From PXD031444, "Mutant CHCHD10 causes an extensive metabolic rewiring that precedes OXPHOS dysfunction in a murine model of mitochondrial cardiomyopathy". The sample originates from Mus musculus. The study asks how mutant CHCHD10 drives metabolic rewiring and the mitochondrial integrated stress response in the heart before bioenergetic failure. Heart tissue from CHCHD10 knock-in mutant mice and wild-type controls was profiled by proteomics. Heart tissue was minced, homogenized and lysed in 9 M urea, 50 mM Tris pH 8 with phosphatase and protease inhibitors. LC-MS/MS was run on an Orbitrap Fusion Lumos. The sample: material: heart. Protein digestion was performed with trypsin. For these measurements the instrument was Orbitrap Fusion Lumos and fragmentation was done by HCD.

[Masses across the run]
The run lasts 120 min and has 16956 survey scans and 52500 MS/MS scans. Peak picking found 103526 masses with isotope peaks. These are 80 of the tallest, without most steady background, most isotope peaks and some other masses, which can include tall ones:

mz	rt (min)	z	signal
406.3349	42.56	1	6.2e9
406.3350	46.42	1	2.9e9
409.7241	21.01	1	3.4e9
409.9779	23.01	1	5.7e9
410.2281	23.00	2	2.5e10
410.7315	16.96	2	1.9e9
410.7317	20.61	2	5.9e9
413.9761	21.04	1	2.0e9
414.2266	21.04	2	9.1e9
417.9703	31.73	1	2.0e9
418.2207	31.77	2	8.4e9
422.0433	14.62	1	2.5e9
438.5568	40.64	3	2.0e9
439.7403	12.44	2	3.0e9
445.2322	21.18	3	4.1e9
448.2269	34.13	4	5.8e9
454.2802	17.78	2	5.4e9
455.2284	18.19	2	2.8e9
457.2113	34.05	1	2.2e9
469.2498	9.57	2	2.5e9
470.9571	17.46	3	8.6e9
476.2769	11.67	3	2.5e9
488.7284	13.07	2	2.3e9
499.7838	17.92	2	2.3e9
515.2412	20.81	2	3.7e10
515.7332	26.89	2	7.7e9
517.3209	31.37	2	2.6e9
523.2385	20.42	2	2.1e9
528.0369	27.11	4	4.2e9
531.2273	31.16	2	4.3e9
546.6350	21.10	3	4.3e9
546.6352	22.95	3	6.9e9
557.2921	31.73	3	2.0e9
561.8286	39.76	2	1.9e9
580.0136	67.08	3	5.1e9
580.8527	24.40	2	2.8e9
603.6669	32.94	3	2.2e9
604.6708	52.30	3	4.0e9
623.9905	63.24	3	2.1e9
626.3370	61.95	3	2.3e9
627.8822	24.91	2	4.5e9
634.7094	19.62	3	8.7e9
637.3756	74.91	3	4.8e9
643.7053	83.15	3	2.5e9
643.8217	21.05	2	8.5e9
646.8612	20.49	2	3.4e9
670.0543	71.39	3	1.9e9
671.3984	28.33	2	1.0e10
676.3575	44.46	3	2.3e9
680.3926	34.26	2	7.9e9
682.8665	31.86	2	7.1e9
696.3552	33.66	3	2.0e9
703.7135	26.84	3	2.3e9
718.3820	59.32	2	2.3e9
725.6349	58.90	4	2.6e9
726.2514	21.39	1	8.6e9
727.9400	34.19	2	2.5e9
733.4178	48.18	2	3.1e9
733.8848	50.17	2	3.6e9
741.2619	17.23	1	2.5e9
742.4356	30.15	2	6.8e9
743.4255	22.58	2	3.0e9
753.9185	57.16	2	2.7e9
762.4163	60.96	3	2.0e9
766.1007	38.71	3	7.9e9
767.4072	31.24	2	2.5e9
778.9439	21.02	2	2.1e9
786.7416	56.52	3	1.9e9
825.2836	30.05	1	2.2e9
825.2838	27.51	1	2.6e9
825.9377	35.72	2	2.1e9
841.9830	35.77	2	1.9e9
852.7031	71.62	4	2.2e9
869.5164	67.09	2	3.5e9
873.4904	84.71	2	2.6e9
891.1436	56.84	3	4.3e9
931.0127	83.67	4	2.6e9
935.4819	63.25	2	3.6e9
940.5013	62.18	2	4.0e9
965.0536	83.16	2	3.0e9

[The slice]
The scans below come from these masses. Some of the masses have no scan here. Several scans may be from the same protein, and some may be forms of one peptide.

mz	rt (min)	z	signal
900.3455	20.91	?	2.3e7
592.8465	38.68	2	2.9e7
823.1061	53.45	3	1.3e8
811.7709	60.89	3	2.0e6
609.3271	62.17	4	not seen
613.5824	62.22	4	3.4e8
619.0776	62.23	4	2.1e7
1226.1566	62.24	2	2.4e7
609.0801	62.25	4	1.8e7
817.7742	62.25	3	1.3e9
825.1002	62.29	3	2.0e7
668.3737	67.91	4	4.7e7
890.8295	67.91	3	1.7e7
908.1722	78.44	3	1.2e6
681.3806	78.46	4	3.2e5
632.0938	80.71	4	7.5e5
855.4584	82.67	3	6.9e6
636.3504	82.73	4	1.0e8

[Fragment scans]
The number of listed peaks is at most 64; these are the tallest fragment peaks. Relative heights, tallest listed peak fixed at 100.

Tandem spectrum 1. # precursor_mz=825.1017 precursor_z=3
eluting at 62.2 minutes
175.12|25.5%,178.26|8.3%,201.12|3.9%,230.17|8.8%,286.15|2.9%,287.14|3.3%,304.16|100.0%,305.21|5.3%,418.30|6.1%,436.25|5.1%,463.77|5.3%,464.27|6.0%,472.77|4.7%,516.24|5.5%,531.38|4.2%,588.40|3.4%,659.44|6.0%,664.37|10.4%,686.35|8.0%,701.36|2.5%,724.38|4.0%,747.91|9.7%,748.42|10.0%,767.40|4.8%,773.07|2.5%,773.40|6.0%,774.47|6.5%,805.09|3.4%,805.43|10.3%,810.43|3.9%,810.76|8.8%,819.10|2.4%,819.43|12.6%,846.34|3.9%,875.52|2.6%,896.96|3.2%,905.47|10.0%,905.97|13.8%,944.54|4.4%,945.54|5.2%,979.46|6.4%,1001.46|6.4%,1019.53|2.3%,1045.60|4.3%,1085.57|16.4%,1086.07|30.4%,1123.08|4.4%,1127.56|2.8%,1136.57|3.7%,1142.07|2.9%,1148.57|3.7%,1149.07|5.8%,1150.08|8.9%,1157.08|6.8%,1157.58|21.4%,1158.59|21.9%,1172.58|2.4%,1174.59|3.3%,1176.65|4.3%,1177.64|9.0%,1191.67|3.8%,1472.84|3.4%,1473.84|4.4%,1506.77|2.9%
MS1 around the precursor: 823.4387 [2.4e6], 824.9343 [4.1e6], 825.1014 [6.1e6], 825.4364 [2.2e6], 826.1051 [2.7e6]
Proposed sequence: (tmtpro)-MLDAEDIVNTPK(tmtpro)PDER and a sodium ion in place of a proton (+21.982 Da), position not fixed by the fragments - 90%
Peak assignments: 175.12 y1 | 286.15 y2-H2O | 287.14 y2-NH3 | 304.16 y2 | 305.21 cleaved tag | 436.25 b1 | 516.24 y4 | 664.37 b3 | 805.43 y11++ | 819.10 precursor-H2O+++ | 819.43 precursor-NH3+++ | 896.96 y13-NH3++ | 905.47 y13++ | 905.97 y13++ 13C | 1001.46 b6 | 1019.53 y15++ | 1045.60 y6 | 1085.57 b14++ | 1086.07 b14++ 13C | 1472.84 y10 | 1473.84 y10 13C

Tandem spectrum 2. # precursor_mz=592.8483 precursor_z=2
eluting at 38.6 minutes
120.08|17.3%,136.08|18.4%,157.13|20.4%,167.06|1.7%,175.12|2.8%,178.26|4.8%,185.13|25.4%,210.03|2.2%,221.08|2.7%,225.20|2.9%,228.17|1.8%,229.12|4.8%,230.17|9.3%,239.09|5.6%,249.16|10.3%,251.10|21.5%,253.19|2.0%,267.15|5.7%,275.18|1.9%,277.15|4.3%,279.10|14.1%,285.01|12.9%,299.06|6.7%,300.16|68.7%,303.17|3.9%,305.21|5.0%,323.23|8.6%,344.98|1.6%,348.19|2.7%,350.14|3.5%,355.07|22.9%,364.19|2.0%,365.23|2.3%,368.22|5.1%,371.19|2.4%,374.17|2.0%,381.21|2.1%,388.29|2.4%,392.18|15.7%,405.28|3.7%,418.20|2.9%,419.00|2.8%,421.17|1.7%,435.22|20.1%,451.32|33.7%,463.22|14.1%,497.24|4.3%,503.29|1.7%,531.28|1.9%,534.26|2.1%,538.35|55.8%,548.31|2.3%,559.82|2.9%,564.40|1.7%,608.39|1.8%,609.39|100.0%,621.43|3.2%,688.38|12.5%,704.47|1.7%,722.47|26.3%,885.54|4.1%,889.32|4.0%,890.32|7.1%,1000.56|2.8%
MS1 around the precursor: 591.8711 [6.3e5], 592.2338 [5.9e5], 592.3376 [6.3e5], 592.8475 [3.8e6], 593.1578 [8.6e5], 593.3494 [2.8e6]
Proposed sequence: ALDYIASK(tmtpro) - 99%
Peak assignments: 136.08 Y immonium | 157.13 a2 | 185.13 b2 | 229.12 LD internal | 249.16 YI-CO internal | 251.10 DY-CO internal | 277.15 YI internal | 279.10 DY internal | 300.16 b3 | 305.21 cleaved tag | 348.19 YIA internal | 392.18 LDY internal | 435.22 a4 | 451.32 y1 | 463.22 b4 | 538.35 y2 | 609.39 y3 | 704.47 y4-H2O | 722.47 y4 | 885.54 y5 | 1000.56 y6

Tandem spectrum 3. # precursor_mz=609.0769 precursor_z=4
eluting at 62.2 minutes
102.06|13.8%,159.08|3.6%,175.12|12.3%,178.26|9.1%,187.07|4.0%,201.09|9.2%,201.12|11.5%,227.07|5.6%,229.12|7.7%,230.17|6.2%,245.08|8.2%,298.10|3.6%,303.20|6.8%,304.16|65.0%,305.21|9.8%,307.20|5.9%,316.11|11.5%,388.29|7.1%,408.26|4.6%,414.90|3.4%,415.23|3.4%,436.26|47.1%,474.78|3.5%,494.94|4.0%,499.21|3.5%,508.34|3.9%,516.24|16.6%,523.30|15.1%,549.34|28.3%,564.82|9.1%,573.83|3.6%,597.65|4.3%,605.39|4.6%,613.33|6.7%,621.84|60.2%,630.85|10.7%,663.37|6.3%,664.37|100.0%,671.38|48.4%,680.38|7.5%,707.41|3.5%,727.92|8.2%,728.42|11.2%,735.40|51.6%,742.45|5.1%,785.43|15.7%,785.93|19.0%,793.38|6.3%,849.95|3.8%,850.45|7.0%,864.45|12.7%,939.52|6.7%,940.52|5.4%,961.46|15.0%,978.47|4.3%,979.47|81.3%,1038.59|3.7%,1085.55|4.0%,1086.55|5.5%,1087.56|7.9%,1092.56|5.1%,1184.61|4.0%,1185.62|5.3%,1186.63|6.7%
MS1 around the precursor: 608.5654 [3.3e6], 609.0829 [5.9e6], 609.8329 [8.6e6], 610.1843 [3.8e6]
Against scan 1, this peptide measures about 40.00 Da lighter. Recurring here: scan 1's b1, b3, y1, y2 and y4. Moved by the same mass, divided by the ion's charge: that scan's y11++ to 785.43.
Proposed sequence: (tmtpro)-MLDAEDIVNT(-h2o)PK(tmtpro)PDER - 90%
Peak assignments: 102.06 E immonium | 159.08 DA-CO internal | 175.12 y1 | 187.07 DA internal | 201.09 AE internal | 201.12 LD-CO internal | 227.07 ED-H2O internal | 229.12 LD internal | 245.08 ED internal | 298.10 DAE-H2O internal | 304.16 y2 | 305.21 cleaved tag | 316.11 DAE internal | 408.26 a1 | 414.90 y8+++ | 415.23 y8+++ 13C | 436.26 b1 | 474.78 y5++ | 499.21 y4-NH3 | 516.24 y4 | 523.30 y6++ | 549.34 b2 | 564.82 y7++ | 613.33 y8-NH3++ | 621.84 y8++ | 664.37 b3 | 671.38 y9++ | 707.41 a4 | 727.92 y10++ | 728.42 y10++ 13C | 735.40 b4 | 742.45 PK(tmtpro)PD internal | 785.43 y11++ | 785.93 y11++ 13C | 849.95 y12++ | 850.45 y12++ 13C | 864.45 b5 | 961.46 b6-H2O | 979.47 b6 | 1092.56 b7

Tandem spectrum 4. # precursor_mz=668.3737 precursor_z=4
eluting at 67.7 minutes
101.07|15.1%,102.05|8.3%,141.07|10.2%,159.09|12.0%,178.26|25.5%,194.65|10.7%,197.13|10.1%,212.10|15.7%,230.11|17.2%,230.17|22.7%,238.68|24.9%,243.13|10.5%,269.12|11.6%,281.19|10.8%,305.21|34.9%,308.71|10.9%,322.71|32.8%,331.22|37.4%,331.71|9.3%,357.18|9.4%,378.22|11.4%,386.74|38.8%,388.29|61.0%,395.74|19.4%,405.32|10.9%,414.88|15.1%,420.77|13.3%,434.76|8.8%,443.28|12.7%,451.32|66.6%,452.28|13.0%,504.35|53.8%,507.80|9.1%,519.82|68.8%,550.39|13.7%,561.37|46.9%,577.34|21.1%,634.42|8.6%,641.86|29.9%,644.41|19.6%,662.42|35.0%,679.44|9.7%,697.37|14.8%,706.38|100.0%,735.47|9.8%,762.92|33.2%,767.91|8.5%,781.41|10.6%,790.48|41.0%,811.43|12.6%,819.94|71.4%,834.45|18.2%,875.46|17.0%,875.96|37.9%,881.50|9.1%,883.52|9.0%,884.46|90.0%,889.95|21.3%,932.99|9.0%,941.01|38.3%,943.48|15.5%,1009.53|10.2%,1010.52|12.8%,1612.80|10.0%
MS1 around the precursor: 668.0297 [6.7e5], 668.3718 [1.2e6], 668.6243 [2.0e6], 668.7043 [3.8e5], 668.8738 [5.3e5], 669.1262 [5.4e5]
Proposed sequence: K(tmtpro)AGTQIENIEEDFRNGLK(tmtpro) - 99%
Peak assignments: 101.07 Q immonium | 102.05 E immonium | 212.10 TQ-H2O internal | 230.11 TQ internal | 243.13 IE internal | 281.19 b3++ | 305.21 cleaved tag | 322.71 b4-H2O++ | 331.71 b4++ | 357.18 IEN internal | 386.74 b5-H2O++ | 395.74 b5++ | 405.32 a1 | 443.28 b6-H2O++ | 451.32 y1 | 452.28 b6++ | 504.35 b2 | 507.80 b7-H2O++ | 519.82 y6++ | 561.37 b3 | 577.34 y7++ | 634.42 a4 | 641.86 y8++ | 644.41 b4-H2O | 662.42 b4 | 697.37 y9-H2O++ | 706.38 y9++ | 735.47 y4 | 762.92 y10++ | 790.48 b5 | 811.43 y11-NH3++ | 819.94 y11++ | 875.46 y12-H2O++ | 875.96 y12-NH3++ | 884.46 y12++ | 941.01 y13++

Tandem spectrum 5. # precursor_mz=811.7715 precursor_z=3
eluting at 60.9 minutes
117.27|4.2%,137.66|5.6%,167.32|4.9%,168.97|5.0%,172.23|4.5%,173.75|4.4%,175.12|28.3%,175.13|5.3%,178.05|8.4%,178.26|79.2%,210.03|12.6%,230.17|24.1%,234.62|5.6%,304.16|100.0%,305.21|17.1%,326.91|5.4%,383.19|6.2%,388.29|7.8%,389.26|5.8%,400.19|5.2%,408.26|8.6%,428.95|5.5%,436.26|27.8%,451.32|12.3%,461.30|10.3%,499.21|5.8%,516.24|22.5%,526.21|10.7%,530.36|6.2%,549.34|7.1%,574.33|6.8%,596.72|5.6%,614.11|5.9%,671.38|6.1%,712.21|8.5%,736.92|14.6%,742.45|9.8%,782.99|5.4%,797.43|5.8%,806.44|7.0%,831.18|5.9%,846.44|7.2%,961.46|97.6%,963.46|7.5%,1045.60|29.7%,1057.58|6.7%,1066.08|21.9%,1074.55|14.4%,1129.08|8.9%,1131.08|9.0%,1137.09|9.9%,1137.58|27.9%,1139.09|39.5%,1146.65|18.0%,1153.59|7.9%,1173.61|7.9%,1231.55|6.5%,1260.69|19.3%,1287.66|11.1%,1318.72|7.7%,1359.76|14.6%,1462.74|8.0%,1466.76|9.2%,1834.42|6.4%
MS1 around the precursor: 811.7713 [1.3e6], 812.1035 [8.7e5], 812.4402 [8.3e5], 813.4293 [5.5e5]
Same neutral mass as scan 3, in a different charge state. A modification may sit on another residue here, which would move the fragments between the two sites. Recurring here: scan 3's b1, b2, y1, y2 and y4.
Proposed sequence: (tmtpro)-MLD(-h2o)AEDIVNTPK(tmtpro)PDER - 55%; alternatively (tmtpro)-MLDAE(-h2o)DIVNTPK(tmtpro)PDER - 30%
Peak assignments (top candidate): 175.12 y1 | 304.16 y2 | 305.21 cleaved tag | 408.26 a1 | 436.26 b1 | 499.21 y4-NH3 | 516.24 y4 | 530.36 PK(tmtpro) internal | 549.34 b2 | 671.38 y9-H2O++ | 736.92 y10++ | 742.45 PK(tmtpro)PD internal | 846.44 b5 | 961.46 b6 | 1045.60 y6 | 1074.55 b7 | 1146.65 y7 | 1173.61 b8 | 1260.69 y8 | 1287.66 b9 | 1359.76 y9

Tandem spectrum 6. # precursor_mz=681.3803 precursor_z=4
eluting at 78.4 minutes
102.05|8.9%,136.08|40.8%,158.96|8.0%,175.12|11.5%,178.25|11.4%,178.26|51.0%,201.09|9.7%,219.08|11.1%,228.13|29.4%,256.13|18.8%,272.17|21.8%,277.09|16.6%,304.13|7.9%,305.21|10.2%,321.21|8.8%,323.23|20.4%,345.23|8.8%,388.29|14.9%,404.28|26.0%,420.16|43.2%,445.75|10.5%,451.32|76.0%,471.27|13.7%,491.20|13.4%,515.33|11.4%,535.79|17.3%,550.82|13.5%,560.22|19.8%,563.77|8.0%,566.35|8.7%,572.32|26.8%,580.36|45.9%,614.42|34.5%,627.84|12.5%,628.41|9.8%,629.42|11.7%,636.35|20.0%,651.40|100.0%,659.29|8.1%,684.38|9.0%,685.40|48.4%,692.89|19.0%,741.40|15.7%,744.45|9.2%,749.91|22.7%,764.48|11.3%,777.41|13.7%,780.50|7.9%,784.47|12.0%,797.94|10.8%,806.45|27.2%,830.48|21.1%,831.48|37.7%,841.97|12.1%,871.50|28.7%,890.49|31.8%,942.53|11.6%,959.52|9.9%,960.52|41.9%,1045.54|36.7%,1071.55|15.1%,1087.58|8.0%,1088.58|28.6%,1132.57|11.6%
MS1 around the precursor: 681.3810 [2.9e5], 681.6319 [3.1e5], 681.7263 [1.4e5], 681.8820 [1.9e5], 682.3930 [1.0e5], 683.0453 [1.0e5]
Proposed sequence: LNK(tmtpro)DDPIGNINLAM(ox)EIAEK(tmtpro) - 99%
Peak assignments: 102.05 E immonium | 228.13 b2 | 305.21 cleaved tag | 445.75 b5++ | 451.32 y1 | 550.82 b7++ | 580.36 y2 | 627.84 b9-NH3++ | 636.35 b9++ | 651.40 y3 | 684.38 b10-NH3++ | 692.89 b10++ | 741.40 b11-NH3++ | 749.91 b11++ | 764.48 y4 | 777.41 NK(tmtpro)DD internal | 797.94 b12-NH3++ | 806.45 b12++ | 841.97 b13++ | 890.49 b5

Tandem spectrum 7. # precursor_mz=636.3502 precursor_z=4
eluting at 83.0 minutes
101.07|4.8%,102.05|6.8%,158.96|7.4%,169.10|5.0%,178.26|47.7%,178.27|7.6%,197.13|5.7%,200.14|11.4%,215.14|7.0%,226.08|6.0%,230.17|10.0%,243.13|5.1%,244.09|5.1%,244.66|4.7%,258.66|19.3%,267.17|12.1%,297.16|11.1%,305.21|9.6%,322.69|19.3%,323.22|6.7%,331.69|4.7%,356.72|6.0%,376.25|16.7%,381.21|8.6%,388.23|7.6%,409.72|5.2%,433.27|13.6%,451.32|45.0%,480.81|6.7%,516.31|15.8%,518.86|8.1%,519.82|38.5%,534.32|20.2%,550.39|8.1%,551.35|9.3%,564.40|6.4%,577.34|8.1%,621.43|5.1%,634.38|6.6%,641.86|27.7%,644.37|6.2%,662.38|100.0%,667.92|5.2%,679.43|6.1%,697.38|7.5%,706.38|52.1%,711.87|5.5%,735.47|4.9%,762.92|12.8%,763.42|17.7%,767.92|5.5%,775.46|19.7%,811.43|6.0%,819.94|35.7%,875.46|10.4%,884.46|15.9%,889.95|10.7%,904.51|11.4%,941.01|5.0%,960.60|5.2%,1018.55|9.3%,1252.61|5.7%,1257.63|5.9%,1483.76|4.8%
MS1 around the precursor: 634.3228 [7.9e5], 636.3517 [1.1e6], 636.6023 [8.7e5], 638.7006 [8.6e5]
Against scan 4, the neutral mass is about 128.09 Da lighter. Shared peaks include scan 4's y6++, y7++, y8++, y9++, y10++, y11++, y12++ and y13++. Moved by the same mass: scan 4's b2 to 376.25 (b1 here), b3 to 433.27 (b2 here), b4 to 534.32 (b3 here), b5 to 662.38 (b4 here).
Proposed sequence: (tmtpro)-AGTQIENIEEDFRNGLK(tmtpro) - 99%
Peak assignments: 101.07 Q immonium | 102.05 E immonium | 215.14 IE-CO internal | 226.08 EN-H2O internal | 243.13 IE internal | 244.09 EN internal | 305.21 cleaved tag | 376.25 b1 | 433.27 b2 | 451.32 y1 | 516.31 b3-H2O | 519.82 y6++ | 534.32 b3 | 564.40 y2 | 577.34 y7++ | 621.43 y3 | 634.38 a4 | 641.86 y8++ | 644.37 b4-H2O | 662.38 b4 | 697.38 y9-H2O++ | 706.38 y9++ | 735.47 y4 | 762.92 y10++ | 763.42 y10++ 13C | 775.46 b5 | 811.43 y11-NH3++ | 819.94 y11++ | 875.46 y12-H2O++ | 884.46 y12++ | 904.51 b6 | 941.01 y13++ | 1018.55 b7

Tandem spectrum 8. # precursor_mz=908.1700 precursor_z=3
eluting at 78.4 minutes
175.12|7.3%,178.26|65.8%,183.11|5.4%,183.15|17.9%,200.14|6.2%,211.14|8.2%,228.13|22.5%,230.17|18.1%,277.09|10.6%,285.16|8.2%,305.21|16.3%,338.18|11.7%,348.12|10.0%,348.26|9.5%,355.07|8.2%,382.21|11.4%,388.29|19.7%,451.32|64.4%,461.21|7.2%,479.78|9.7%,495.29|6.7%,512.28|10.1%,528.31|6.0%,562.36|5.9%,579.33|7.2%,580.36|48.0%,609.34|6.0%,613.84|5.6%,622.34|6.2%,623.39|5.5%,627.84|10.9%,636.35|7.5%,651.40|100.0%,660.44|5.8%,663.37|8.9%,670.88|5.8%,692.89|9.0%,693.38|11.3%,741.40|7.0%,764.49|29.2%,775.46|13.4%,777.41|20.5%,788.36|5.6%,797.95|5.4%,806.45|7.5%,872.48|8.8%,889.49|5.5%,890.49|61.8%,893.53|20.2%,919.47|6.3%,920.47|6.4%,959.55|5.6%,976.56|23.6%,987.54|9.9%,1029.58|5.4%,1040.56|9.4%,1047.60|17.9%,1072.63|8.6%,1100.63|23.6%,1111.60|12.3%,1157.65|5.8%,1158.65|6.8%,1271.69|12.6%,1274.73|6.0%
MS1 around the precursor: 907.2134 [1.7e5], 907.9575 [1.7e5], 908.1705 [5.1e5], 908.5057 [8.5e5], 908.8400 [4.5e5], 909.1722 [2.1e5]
The same neutral mass as scan 6, in a different charge state and at about the same time. Recurring here: that scan's b5, b9++, b10++, b12++, y1, y2, y3 and y4.
Proposed sequence: LNK(tmtpro)DDPIGNINLAM(ox)EIAEK(tmtpro) - 99%
Peak assignments: 183.15 PI-CO internal | 200.14 a2 | 211.14 PI internal | 228.13 b2 | 277.09 M(ox)E internal | 285.16 IGN internal | 305.21 cleaved tag | 348.12 AM(ox)E internal | 382.21 PIGN internal | 451.32 y1 | 461.21 LAM(ox)E internal | 495.29 PIGNI internal | 562.36 y2-H2O | 579.33 b8++ | 580.36 y2 | 609.34 PIGNIN internal | 627.84 b9-NH3++ | 636.35 b9++ | 651.40 y3 | 660.44 b3 | 663.37 K(tmtpro)DD internal | 692.89 b10++ | 741.40 b11-NH3++ | 764.49 y4 | 775.46 b4 | 777.41 NK(tmtpro)DD internal | 797.95 b12-NH3++ | 806.45 b12++ | 872.48 b5-H2O | 890.49 b5 | 893.53 y5 | 959.55 a6 | 976.56 y6-CH4SO | 987.54 b6 | 1040.56 y6 | 1047.60 y7-CH4SO | 1072.63 a7 | 1100.63 b7 | 1111.60 y7 | 1157.65 b8 | 1158.65 b8 13C | 1271.69 b9 | 1274.73 y9-CH4SO

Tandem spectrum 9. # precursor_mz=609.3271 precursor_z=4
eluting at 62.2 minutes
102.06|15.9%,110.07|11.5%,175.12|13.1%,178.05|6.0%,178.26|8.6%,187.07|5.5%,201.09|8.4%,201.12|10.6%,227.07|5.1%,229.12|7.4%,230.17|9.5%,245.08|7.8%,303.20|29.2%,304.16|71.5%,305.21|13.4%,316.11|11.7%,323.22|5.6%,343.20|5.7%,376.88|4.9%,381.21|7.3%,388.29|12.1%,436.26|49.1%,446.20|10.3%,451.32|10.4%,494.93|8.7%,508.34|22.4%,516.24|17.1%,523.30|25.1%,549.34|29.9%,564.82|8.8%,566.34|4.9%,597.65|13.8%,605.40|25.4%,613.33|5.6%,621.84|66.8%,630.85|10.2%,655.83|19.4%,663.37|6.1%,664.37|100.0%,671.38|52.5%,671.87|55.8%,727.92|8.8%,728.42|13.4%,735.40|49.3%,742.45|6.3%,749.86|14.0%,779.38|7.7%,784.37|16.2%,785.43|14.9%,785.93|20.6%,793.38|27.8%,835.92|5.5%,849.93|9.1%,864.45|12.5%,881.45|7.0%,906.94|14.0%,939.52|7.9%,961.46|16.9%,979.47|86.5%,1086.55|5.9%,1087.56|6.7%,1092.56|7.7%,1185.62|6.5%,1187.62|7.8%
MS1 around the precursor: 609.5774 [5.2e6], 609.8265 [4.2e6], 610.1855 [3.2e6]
Compared with scan 3, this peptide measures about 1.00 Da heavier. Recurring here: scan 3's b4, b5, b6, b7, y1, y2, y4 and y6++. Moved by the same mass, divided by the ion's charge: that scan's y9++ to 671.87, y10++ to 728.42, y11++ to 785.93.
Proposed sequence: (tmtpro)-MLDAEDIVN(-nh3)TPK(tmtpro)PDER - 55%
Peak assignments: 102.06 E immonium | 175.12 y1 | 187.07 DA internal | 201.09 AE internal | 201.12 LD-CO internal | 227.07 ED-H2O internal | 229.12 LD internal | 245.08 ED internal | 304.16 y2 | 305.21 cleaved tag | 316.11 DAE internal | 436.26 b1 | 516.24 y4 | 523.30 y6++ | 549.34 b2 | 564.82 y7-H2O++ | 613.33 y8-H2O++ | 664.37 b3 | 671.87 y9++ | 728.42 y10++ | 735.40 b4 | 742.45 PK(tmtpro)PD internal | 785.93 y11++ | 864.45 b5 | 961.46 b6-H2O | 979.47 b6 | 1092.56 b7

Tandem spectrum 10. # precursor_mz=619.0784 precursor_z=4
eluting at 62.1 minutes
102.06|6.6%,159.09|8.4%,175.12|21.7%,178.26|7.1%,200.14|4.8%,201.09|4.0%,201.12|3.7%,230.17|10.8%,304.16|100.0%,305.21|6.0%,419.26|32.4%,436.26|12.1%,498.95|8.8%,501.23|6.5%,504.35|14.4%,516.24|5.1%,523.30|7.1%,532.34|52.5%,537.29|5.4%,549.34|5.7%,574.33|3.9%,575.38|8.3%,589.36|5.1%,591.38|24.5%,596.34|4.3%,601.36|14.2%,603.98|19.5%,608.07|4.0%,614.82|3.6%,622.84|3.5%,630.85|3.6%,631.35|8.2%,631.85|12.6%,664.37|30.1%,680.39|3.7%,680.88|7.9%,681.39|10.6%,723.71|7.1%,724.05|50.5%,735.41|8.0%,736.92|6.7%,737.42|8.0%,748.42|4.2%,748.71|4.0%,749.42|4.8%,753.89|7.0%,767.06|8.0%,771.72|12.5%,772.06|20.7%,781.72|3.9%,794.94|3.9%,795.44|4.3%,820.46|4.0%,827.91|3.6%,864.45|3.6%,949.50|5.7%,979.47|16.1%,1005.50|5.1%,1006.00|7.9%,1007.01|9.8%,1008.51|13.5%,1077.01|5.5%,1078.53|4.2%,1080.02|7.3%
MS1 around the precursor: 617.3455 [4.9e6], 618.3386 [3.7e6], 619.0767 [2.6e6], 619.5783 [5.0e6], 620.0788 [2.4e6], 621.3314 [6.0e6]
The same neutral mass as scan 1, at another charge and at about the same time. Shared peaks include scan 1's b1, b3, y1, y2 and y4.
Proposed sequence: (tmtpro)-MLDAEDIVNTPK(tmtpro)PDER + a sodium ion in place of a proton (+21.982 Da) (site open) - 90%
Peak assignments: 102.06 E immonium | 175.12 y1 | 304.16 y2 | 305.21 cleaved tag | 436.26 b1 | 516.24 y4 | 523.30 y6++ | 537.29 y11+++ | 549.34 b2 | 603.98 y13+++ | 614.82 precursor-NH3++++ | 630.85 y8++ | 664.37 b3 | 680.39 y9++ | 735.41 b4 | 736.92 y10++ | 864.45 b5

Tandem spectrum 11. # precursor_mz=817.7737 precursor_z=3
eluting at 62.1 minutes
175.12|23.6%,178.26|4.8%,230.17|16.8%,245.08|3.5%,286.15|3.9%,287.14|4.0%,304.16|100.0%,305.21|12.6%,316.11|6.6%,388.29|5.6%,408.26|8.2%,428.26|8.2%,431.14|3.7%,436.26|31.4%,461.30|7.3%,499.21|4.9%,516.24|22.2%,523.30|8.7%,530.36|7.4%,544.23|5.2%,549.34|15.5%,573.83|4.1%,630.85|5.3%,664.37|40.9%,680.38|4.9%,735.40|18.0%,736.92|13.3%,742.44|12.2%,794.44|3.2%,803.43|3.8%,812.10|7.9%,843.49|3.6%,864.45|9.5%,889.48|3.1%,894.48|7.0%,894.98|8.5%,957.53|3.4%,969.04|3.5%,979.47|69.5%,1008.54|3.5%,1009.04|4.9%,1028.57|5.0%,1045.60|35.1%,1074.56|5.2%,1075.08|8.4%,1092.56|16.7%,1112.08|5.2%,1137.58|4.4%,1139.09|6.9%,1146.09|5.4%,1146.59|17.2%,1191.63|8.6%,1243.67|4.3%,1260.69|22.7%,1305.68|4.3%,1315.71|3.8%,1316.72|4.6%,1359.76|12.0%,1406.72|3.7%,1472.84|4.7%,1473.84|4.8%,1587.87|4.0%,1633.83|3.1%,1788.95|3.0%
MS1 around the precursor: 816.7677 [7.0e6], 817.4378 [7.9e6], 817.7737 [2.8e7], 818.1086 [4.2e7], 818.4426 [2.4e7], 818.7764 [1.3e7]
Compared with scan 3, this peptide measures about 18.02 Da heavier. Shared peaks include that scan's b4, b5, b6, b7, y1, y2, y4 and y6++. Moved by the same mass, divided by the ion's charge: that scan's y7++ to 573.83, y8++ to 630.85, y9++ to 680.38, y10++ to 736.92, y11++ to 794.44.
Proposed sequence: (tmtpro)-MLDAEDIVNTPK(tmtpro)PDER - 99%
Peak assignments: 175.12 y1 | 245.08 ED internal | 286.15 y2-H2O | 287.14 y2-NH3 | 304.16 y2 | 305.21 cleaved tag | 316.11 DAE internal | 408.26 a1 | 431.14 DAED internal | 436.26 b1 | 499.21 y4-NH3 | 516.24 y4 | 523.30 y6++ | 530.36 PK(tmtpro) internal | 549.34 b2 | 573.83 y7++ | 630.85 y8++ | 664.37 b3 | 680.38 y9++ | 735.40 b4 | 736.92 y10++ | 742.44 PK(tmtpro)PD internal | 794.44 y11++ | 812.10 precursor-NH3+++ | 864.45 b5 | 894.48 y13++ | 894.98 y13++ 13C | 979.47 b6 | 1008.54 y15++ | 1009.04 y15++ 13C | 1028.57 y6-NH3 | 1045.60 y6 | 1092.56 b7 | 1191.63 b8 | 1243.67 y8-NH3 | 1260.69 y8 | 1305.68 b9 | 1359.76 y9 | 1406.72 b10 | 1472.84 y10 | 1473.84 y10 13C | 1587.87 y11

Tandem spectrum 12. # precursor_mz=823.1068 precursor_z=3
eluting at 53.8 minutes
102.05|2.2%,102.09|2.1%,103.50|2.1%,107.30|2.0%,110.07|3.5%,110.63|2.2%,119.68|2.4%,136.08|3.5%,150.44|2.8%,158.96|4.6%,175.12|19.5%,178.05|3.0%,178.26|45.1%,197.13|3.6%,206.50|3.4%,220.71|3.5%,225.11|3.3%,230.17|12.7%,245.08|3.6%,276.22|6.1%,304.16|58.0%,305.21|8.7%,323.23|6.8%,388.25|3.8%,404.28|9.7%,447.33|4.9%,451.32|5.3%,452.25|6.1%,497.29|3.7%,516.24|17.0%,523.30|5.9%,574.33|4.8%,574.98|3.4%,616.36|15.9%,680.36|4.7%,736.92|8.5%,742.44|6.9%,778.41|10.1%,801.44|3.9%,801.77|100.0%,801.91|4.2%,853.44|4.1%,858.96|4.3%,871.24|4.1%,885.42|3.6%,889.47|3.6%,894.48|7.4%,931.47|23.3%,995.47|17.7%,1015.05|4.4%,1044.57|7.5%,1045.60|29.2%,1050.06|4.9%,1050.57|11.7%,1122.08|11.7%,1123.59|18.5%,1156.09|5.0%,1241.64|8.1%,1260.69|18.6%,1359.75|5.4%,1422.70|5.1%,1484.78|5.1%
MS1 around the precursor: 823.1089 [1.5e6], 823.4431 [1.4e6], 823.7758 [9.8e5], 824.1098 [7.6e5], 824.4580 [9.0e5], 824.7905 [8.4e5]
Relative to scan 11, the neutral mass is about 16.00 Da heavier. Recurring here: scan 11's y2, y4, y6, y6++, y8, y9, y10++ and y13++. Shifted by that mass: scan 11's b1 to 452.25, b3 to 680.36, b6 to 995.47, b10 to 1422.70.
Proposed sequence: (tmtpro)-M(ox)LDAEDIVNTPK(tmtpro)PDER - 99%
Peak assignments: 102.05 E immonium | 175.12 y1 | 304.16 y2 | 305.21 cleaved tag | 452.25 b1 | 516.24 y4 | 523.30 y6++ | 616.36 b3-CH4SO | 680.36 b3 | 736.92 y10++ | 742.44 PK(tmtpro)PD internal | 801.77 precursor-CH4SO+++ | 858.96 y12++ | 894.48 y13++ | 931.47 b6-CH4SO | 995.47 b6 | 1045.60 y6 | 1260.69 y8 | 1359.75 y9 | 1422.70 b10

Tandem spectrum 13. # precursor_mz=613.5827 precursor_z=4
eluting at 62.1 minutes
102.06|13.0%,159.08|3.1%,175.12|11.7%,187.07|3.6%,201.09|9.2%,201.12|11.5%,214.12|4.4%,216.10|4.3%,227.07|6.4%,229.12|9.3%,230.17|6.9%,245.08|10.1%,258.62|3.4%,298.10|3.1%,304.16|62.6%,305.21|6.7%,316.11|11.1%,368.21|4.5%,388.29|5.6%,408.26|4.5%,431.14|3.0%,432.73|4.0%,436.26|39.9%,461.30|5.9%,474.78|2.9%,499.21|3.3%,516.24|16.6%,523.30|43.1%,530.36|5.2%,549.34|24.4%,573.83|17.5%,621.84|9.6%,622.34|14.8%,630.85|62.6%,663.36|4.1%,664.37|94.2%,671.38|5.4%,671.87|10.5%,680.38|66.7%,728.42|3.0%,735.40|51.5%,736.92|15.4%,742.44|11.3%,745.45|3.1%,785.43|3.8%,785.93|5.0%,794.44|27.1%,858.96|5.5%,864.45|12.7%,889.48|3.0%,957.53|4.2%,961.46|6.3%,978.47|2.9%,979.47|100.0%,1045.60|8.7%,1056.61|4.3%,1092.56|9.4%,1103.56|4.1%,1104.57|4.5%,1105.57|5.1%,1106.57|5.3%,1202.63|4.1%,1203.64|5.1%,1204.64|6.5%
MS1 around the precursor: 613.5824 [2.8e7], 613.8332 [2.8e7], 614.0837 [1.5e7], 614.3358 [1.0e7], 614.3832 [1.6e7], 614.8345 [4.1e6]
The same neutral mass as scan 11, at another charge and at about the same time. The peaks in common include scan 11's y4, y6, y6++, y7++, y8++, y9++, y10++ and y11++.
Proposed sequence: (tmtpro)-MLDAEDIVNTPK(tmtpro)PDER - 99%
Peak assignments: 102.06 E immonium | 159.08 DA-CO internal | 175.12 y1 | 187.07 DA internal | 201.09 AE internal | 201.12 LD-CO internal | 214.12 VN internal | 216.10 NT internal | 227.07 ED-H2O internal | 229.12 LD internal | 245.08 ED internal | 258.62 y4++ | 298.10 DAE-H2O internal | 304.16 y2 | 305.21 cleaved tag | 316.11 DAE internal | 408.26 a1 | 431.14 DAED internal | 436.26 b1 | 474.78 y5++ | 499.21 y4-NH3 | 516.24 y4 | 523.30 y6++ | 530.36 PK(tmtpro) internal | 549.34 b2 | 573.83 y7++ | 621.84 y8-H2O++ | 622.34 y8-NH3++ | 630.85 y8++ | 664.37 b3 | 671.38 y9-H2O++ | 671.87 y9-NH3++ | 680.38 y9++ | 735.40 b4 | 736.92 y10++ | 742.44 PK(tmtpro)PD internal | 745.45 NTPK(tmtpro) internal | 785.43 y11-H2O++ | 785.93 y11-NH3++ | 794.44 y11++ | 858.96 y12++ | 864.45 b5 | 961.46 b6-H2O | 979.47 b6 | 1045.60 y6 | 1092.56 b7

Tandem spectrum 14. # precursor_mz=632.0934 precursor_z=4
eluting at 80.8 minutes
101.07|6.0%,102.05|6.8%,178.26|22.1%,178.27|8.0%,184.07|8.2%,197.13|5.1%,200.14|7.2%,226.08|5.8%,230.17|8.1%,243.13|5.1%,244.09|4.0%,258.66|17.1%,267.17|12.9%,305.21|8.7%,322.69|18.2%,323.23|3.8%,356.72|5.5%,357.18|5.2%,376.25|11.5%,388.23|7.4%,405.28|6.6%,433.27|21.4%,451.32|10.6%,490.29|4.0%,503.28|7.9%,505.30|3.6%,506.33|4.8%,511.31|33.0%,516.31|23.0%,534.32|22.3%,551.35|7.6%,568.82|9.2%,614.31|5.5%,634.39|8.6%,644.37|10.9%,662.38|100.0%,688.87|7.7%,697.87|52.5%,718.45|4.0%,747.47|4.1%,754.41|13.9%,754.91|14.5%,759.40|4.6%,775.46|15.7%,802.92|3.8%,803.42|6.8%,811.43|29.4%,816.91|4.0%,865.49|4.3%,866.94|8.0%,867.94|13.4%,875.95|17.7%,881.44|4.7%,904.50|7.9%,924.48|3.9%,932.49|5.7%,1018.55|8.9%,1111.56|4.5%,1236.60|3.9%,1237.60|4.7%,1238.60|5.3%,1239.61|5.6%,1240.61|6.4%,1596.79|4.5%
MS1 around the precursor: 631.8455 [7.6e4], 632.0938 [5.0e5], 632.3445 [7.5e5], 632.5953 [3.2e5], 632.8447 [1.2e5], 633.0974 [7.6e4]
Relative to scan 7, this peptide measures about 17.03 Da lighter. Shared peaks include that scan's b1, b2, b3, b4, b5, b6, b7 and y1. Shifted by that mass, divided by the ion's charge: that scan's y4 to 718.45, y6++ to 511.31, y7++ to 568.82, y9++ to 697.87, y10++ to 754.41.
Proposed sequence: (tmtpro)-AGTQIENIEEDFRN(-nh3)GLK(tmtpro) - 70%
Peak assignments: 101.07 Q immonium | 102.05 E immonium | 226.08 EN-H2O internal | 243.13 IE internal | 244.09 EN internal | 305.21 cleaved tag | 357.18 IEN internal | 376.25 b1 | 405.28 a2 | 433.27 b2 | 451.32 y1 | 503.28 y10+++ | 506.33 a3 | 511.31 y6++ | 516.31 b3-H2O | 534.32 b3 | 568.82 y7++ | 634.39 a4 | 644.37 b4-H2O | 662.38 b4 | 688.87 y9-H2O++ | 697.87 y9++ | 718.45 y4 | 747.47 a5 | 754.41 y10++ | 754.91 y10++ 13C | 775.46 b5 | 802.92 y11-NH3++ | 803.42 y11-NH3++ 13C | 811.43 y11++ | 866.94 y12-H2O++ | 875.95 y12++ | 904.50 b6 | 932.49 y13++ | 1018.55 b7

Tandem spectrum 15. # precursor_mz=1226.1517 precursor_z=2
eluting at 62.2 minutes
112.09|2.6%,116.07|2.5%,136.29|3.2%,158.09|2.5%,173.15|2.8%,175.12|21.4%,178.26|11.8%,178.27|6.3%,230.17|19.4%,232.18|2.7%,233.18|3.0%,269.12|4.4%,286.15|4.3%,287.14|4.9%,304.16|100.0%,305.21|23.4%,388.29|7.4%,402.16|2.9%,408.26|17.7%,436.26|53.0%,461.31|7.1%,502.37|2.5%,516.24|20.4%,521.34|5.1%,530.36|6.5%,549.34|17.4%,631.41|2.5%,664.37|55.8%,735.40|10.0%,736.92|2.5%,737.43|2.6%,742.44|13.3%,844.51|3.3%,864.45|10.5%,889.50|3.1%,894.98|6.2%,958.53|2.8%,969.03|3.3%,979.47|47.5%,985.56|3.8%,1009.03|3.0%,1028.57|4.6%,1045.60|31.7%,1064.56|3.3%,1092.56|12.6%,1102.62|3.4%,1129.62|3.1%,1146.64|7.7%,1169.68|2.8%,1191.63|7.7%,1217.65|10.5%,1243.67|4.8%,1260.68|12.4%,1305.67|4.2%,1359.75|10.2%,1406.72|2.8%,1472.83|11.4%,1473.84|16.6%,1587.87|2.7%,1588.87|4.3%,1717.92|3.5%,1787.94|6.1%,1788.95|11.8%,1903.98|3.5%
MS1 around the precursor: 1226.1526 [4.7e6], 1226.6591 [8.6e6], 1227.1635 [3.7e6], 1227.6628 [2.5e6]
The same neutral mass as scan 11, in a different charge state and at about the same time. Recurring here: scan 11's y2, y4, y6, y8, y9, y10, y10++ and y11.
Proposed sequence: (tmtpro)-MLDAEDIVNTPK(tmtpro)PDER - 90%
Peak assignments: 112.09 R-NH3 immonium | 158.09 y1-NH3 | 175.12 y1 | 286.15 y2-H2O | 287.14 y2-NH3 | 304.16 y2 | 305.21 cleaved tag | 402.16 y3-NH3 | 408.26 a1 | 436.26 b1 | 502.37 PK(tmtpro)-CO internal | 516.24 y4 | 521.34 a2 | 530.36 PK(tmtpro) internal | 549.34 b2 | 631.41 TPK(tmtpro) internal | 664.37 b3 | 735.40 b4 | 736.92 y10++ | 737.43 y10++ 13C | 742.44 PK(tmtpro)PD internal | 864.45 b5 | 979.47 b6 | 1028.57 y6-NH3 | 1045.60 y6 | 1064.56 a7 | 1092.56 b7 | 1129.62 y7-NH3 | 1146.64 y7 | 1191.63 b8 | 1217.65 precursor-NH3++ | 1243.67 y8-NH3 | 1260.68 y8 | 1305.67 b9 | 1359.75 y9 | 1406.72 b10 | 1472.83 y10 | 1473.84 y10 13C | 1587.87 y11 | 1588.87 y11 13C | 1787.94 y13 | 1788.95 y13 13C

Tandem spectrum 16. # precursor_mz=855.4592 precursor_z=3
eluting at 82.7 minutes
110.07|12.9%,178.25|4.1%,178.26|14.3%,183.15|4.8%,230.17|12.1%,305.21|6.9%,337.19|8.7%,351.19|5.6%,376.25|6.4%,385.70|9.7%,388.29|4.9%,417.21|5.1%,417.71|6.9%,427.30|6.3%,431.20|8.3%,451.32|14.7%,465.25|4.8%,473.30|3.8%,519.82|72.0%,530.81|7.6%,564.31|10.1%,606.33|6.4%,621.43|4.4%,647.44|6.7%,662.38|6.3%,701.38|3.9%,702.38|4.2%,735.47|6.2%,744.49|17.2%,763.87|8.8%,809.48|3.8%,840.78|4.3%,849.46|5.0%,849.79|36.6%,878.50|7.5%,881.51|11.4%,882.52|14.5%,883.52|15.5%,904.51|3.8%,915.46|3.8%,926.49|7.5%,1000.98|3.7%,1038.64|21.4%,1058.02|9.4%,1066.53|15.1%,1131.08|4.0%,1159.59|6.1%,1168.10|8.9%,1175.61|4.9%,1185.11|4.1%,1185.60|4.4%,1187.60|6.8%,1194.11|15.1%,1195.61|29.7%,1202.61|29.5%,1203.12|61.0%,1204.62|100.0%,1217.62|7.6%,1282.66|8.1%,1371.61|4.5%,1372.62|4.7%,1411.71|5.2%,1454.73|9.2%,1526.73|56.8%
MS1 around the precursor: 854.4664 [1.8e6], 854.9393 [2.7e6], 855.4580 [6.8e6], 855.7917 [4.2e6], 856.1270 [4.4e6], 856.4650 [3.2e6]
Against scan 7, the neutral mass is about 21.98 Da heavier. Shared peaks include that scan's b1, b4, b6, y1, y3, y4 and y6++.
Proposed sequence: (tmtpro)-AGTQIENIEEDFRNGLK(tmtpro), carrying a sodium ion in place of a proton (+21.982 Da) at an undetermined site - 90%
Peak assignments: 305.21 cleaved tag | 376.25 b1 | 451.32 y1 | 519.82 y6++ | 621.43 y3 | 662.38 b4 | 735.47 y4 | 849.46 precursor-H2O+++ | 849.79 precursor-NH3+++ | 904.51 b6 | 915.46 b13++ | 1000.98 b15++ | 1038.64 y6 | 1282.66 b9 | 1411.71 b10 | 1526.73 b11

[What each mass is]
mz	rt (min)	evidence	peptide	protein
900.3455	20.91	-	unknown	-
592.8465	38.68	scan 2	ALDYIASK(tmtpro)	Actn2
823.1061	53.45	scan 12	(tmtpro)-M(ox)LDAEDIVNTPK(tmtpro)PDER	Actn2
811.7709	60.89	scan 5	(tmtpro)-MLD(-h2o)AEDIVNTPK(tmtpro)PDER (site uncertain)	Actn2
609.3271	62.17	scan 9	(tmtpro)-MLDAEDIVN(-nh3)TPK(tmtpro)PDER (uncertain)	Actn2, if the peptide is right
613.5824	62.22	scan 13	(tmtpro)-MLDAEDIVNTPK(tmtpro)PDER	Actn2
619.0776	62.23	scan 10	(tmtpro)-MLDAEDIVNTPK(tmtpro)PDER + a sodium ion in place of a proton (+21.982 Da) (site open)	Actn2
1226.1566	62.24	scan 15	(tmtpro)-MLDAEDIVNTPK(tmtpro)PDER	Actn2
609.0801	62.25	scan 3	(tmtpro)-MLDAEDIVNT(-h2o)PK(tmtpro)PDER	Actn2
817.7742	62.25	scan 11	(tmtpro)-MLDAEDIVNTPK(tmtpro)PDER	Actn2
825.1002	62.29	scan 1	(tmtpro)-MLDAEDIVNTPK(tmtpro)PDER and a sodium ion in place of a proton (+21.982 Da), position not fixed by the fragments	Actn2
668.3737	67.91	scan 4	K(tmtpro)AGTQIENIEEDFRNGLK(tmtpro)	Actn2 (or a close relative)
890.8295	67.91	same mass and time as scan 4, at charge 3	K(tmtpro)AGTQIENIEEDFRNGLK(tmtpro)	Actn2 (or a close relative)
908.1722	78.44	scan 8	LNK(tmtpro)DDPIGNINLAM(ox)EIAEK(tmtpro)	Actn2
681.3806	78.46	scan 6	LNK(tmtpro)DDPIGNINLAM(ox)EIAEK(tmtpro)	Actn2
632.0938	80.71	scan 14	(tmtpro)-AGTQIENIEEDFRN(-nh3)GLK(tmtpro) (uncertain)	Actn2 (or a close relative), if the peptide is right
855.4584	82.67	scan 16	(tmtpro)-AGTQIENIEEDFRNGLK(tmtpro) with a sodium ion in place of a proton (+21.982 Da) (unlocalised)	Actn2 (or a close relative)
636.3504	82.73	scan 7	(tmtpro)-AGTQIENIEEDFRNGLK(tmtpro)	Actn2 (or a close relative)

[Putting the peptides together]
- Scans 1, 2, 3, 4, 5, 6, 7, 8, 10, 11, 12, 13, 15 and 16: 5 peptides of Alpha-actinin-2 (Actn2, Q9JI91). These scans cover residues 54-71, 103-110, 203-221 and 228-243 of its 894 residues. 2 of the peptides could also come from a close relative. Scans 9 and 14 may belong here too.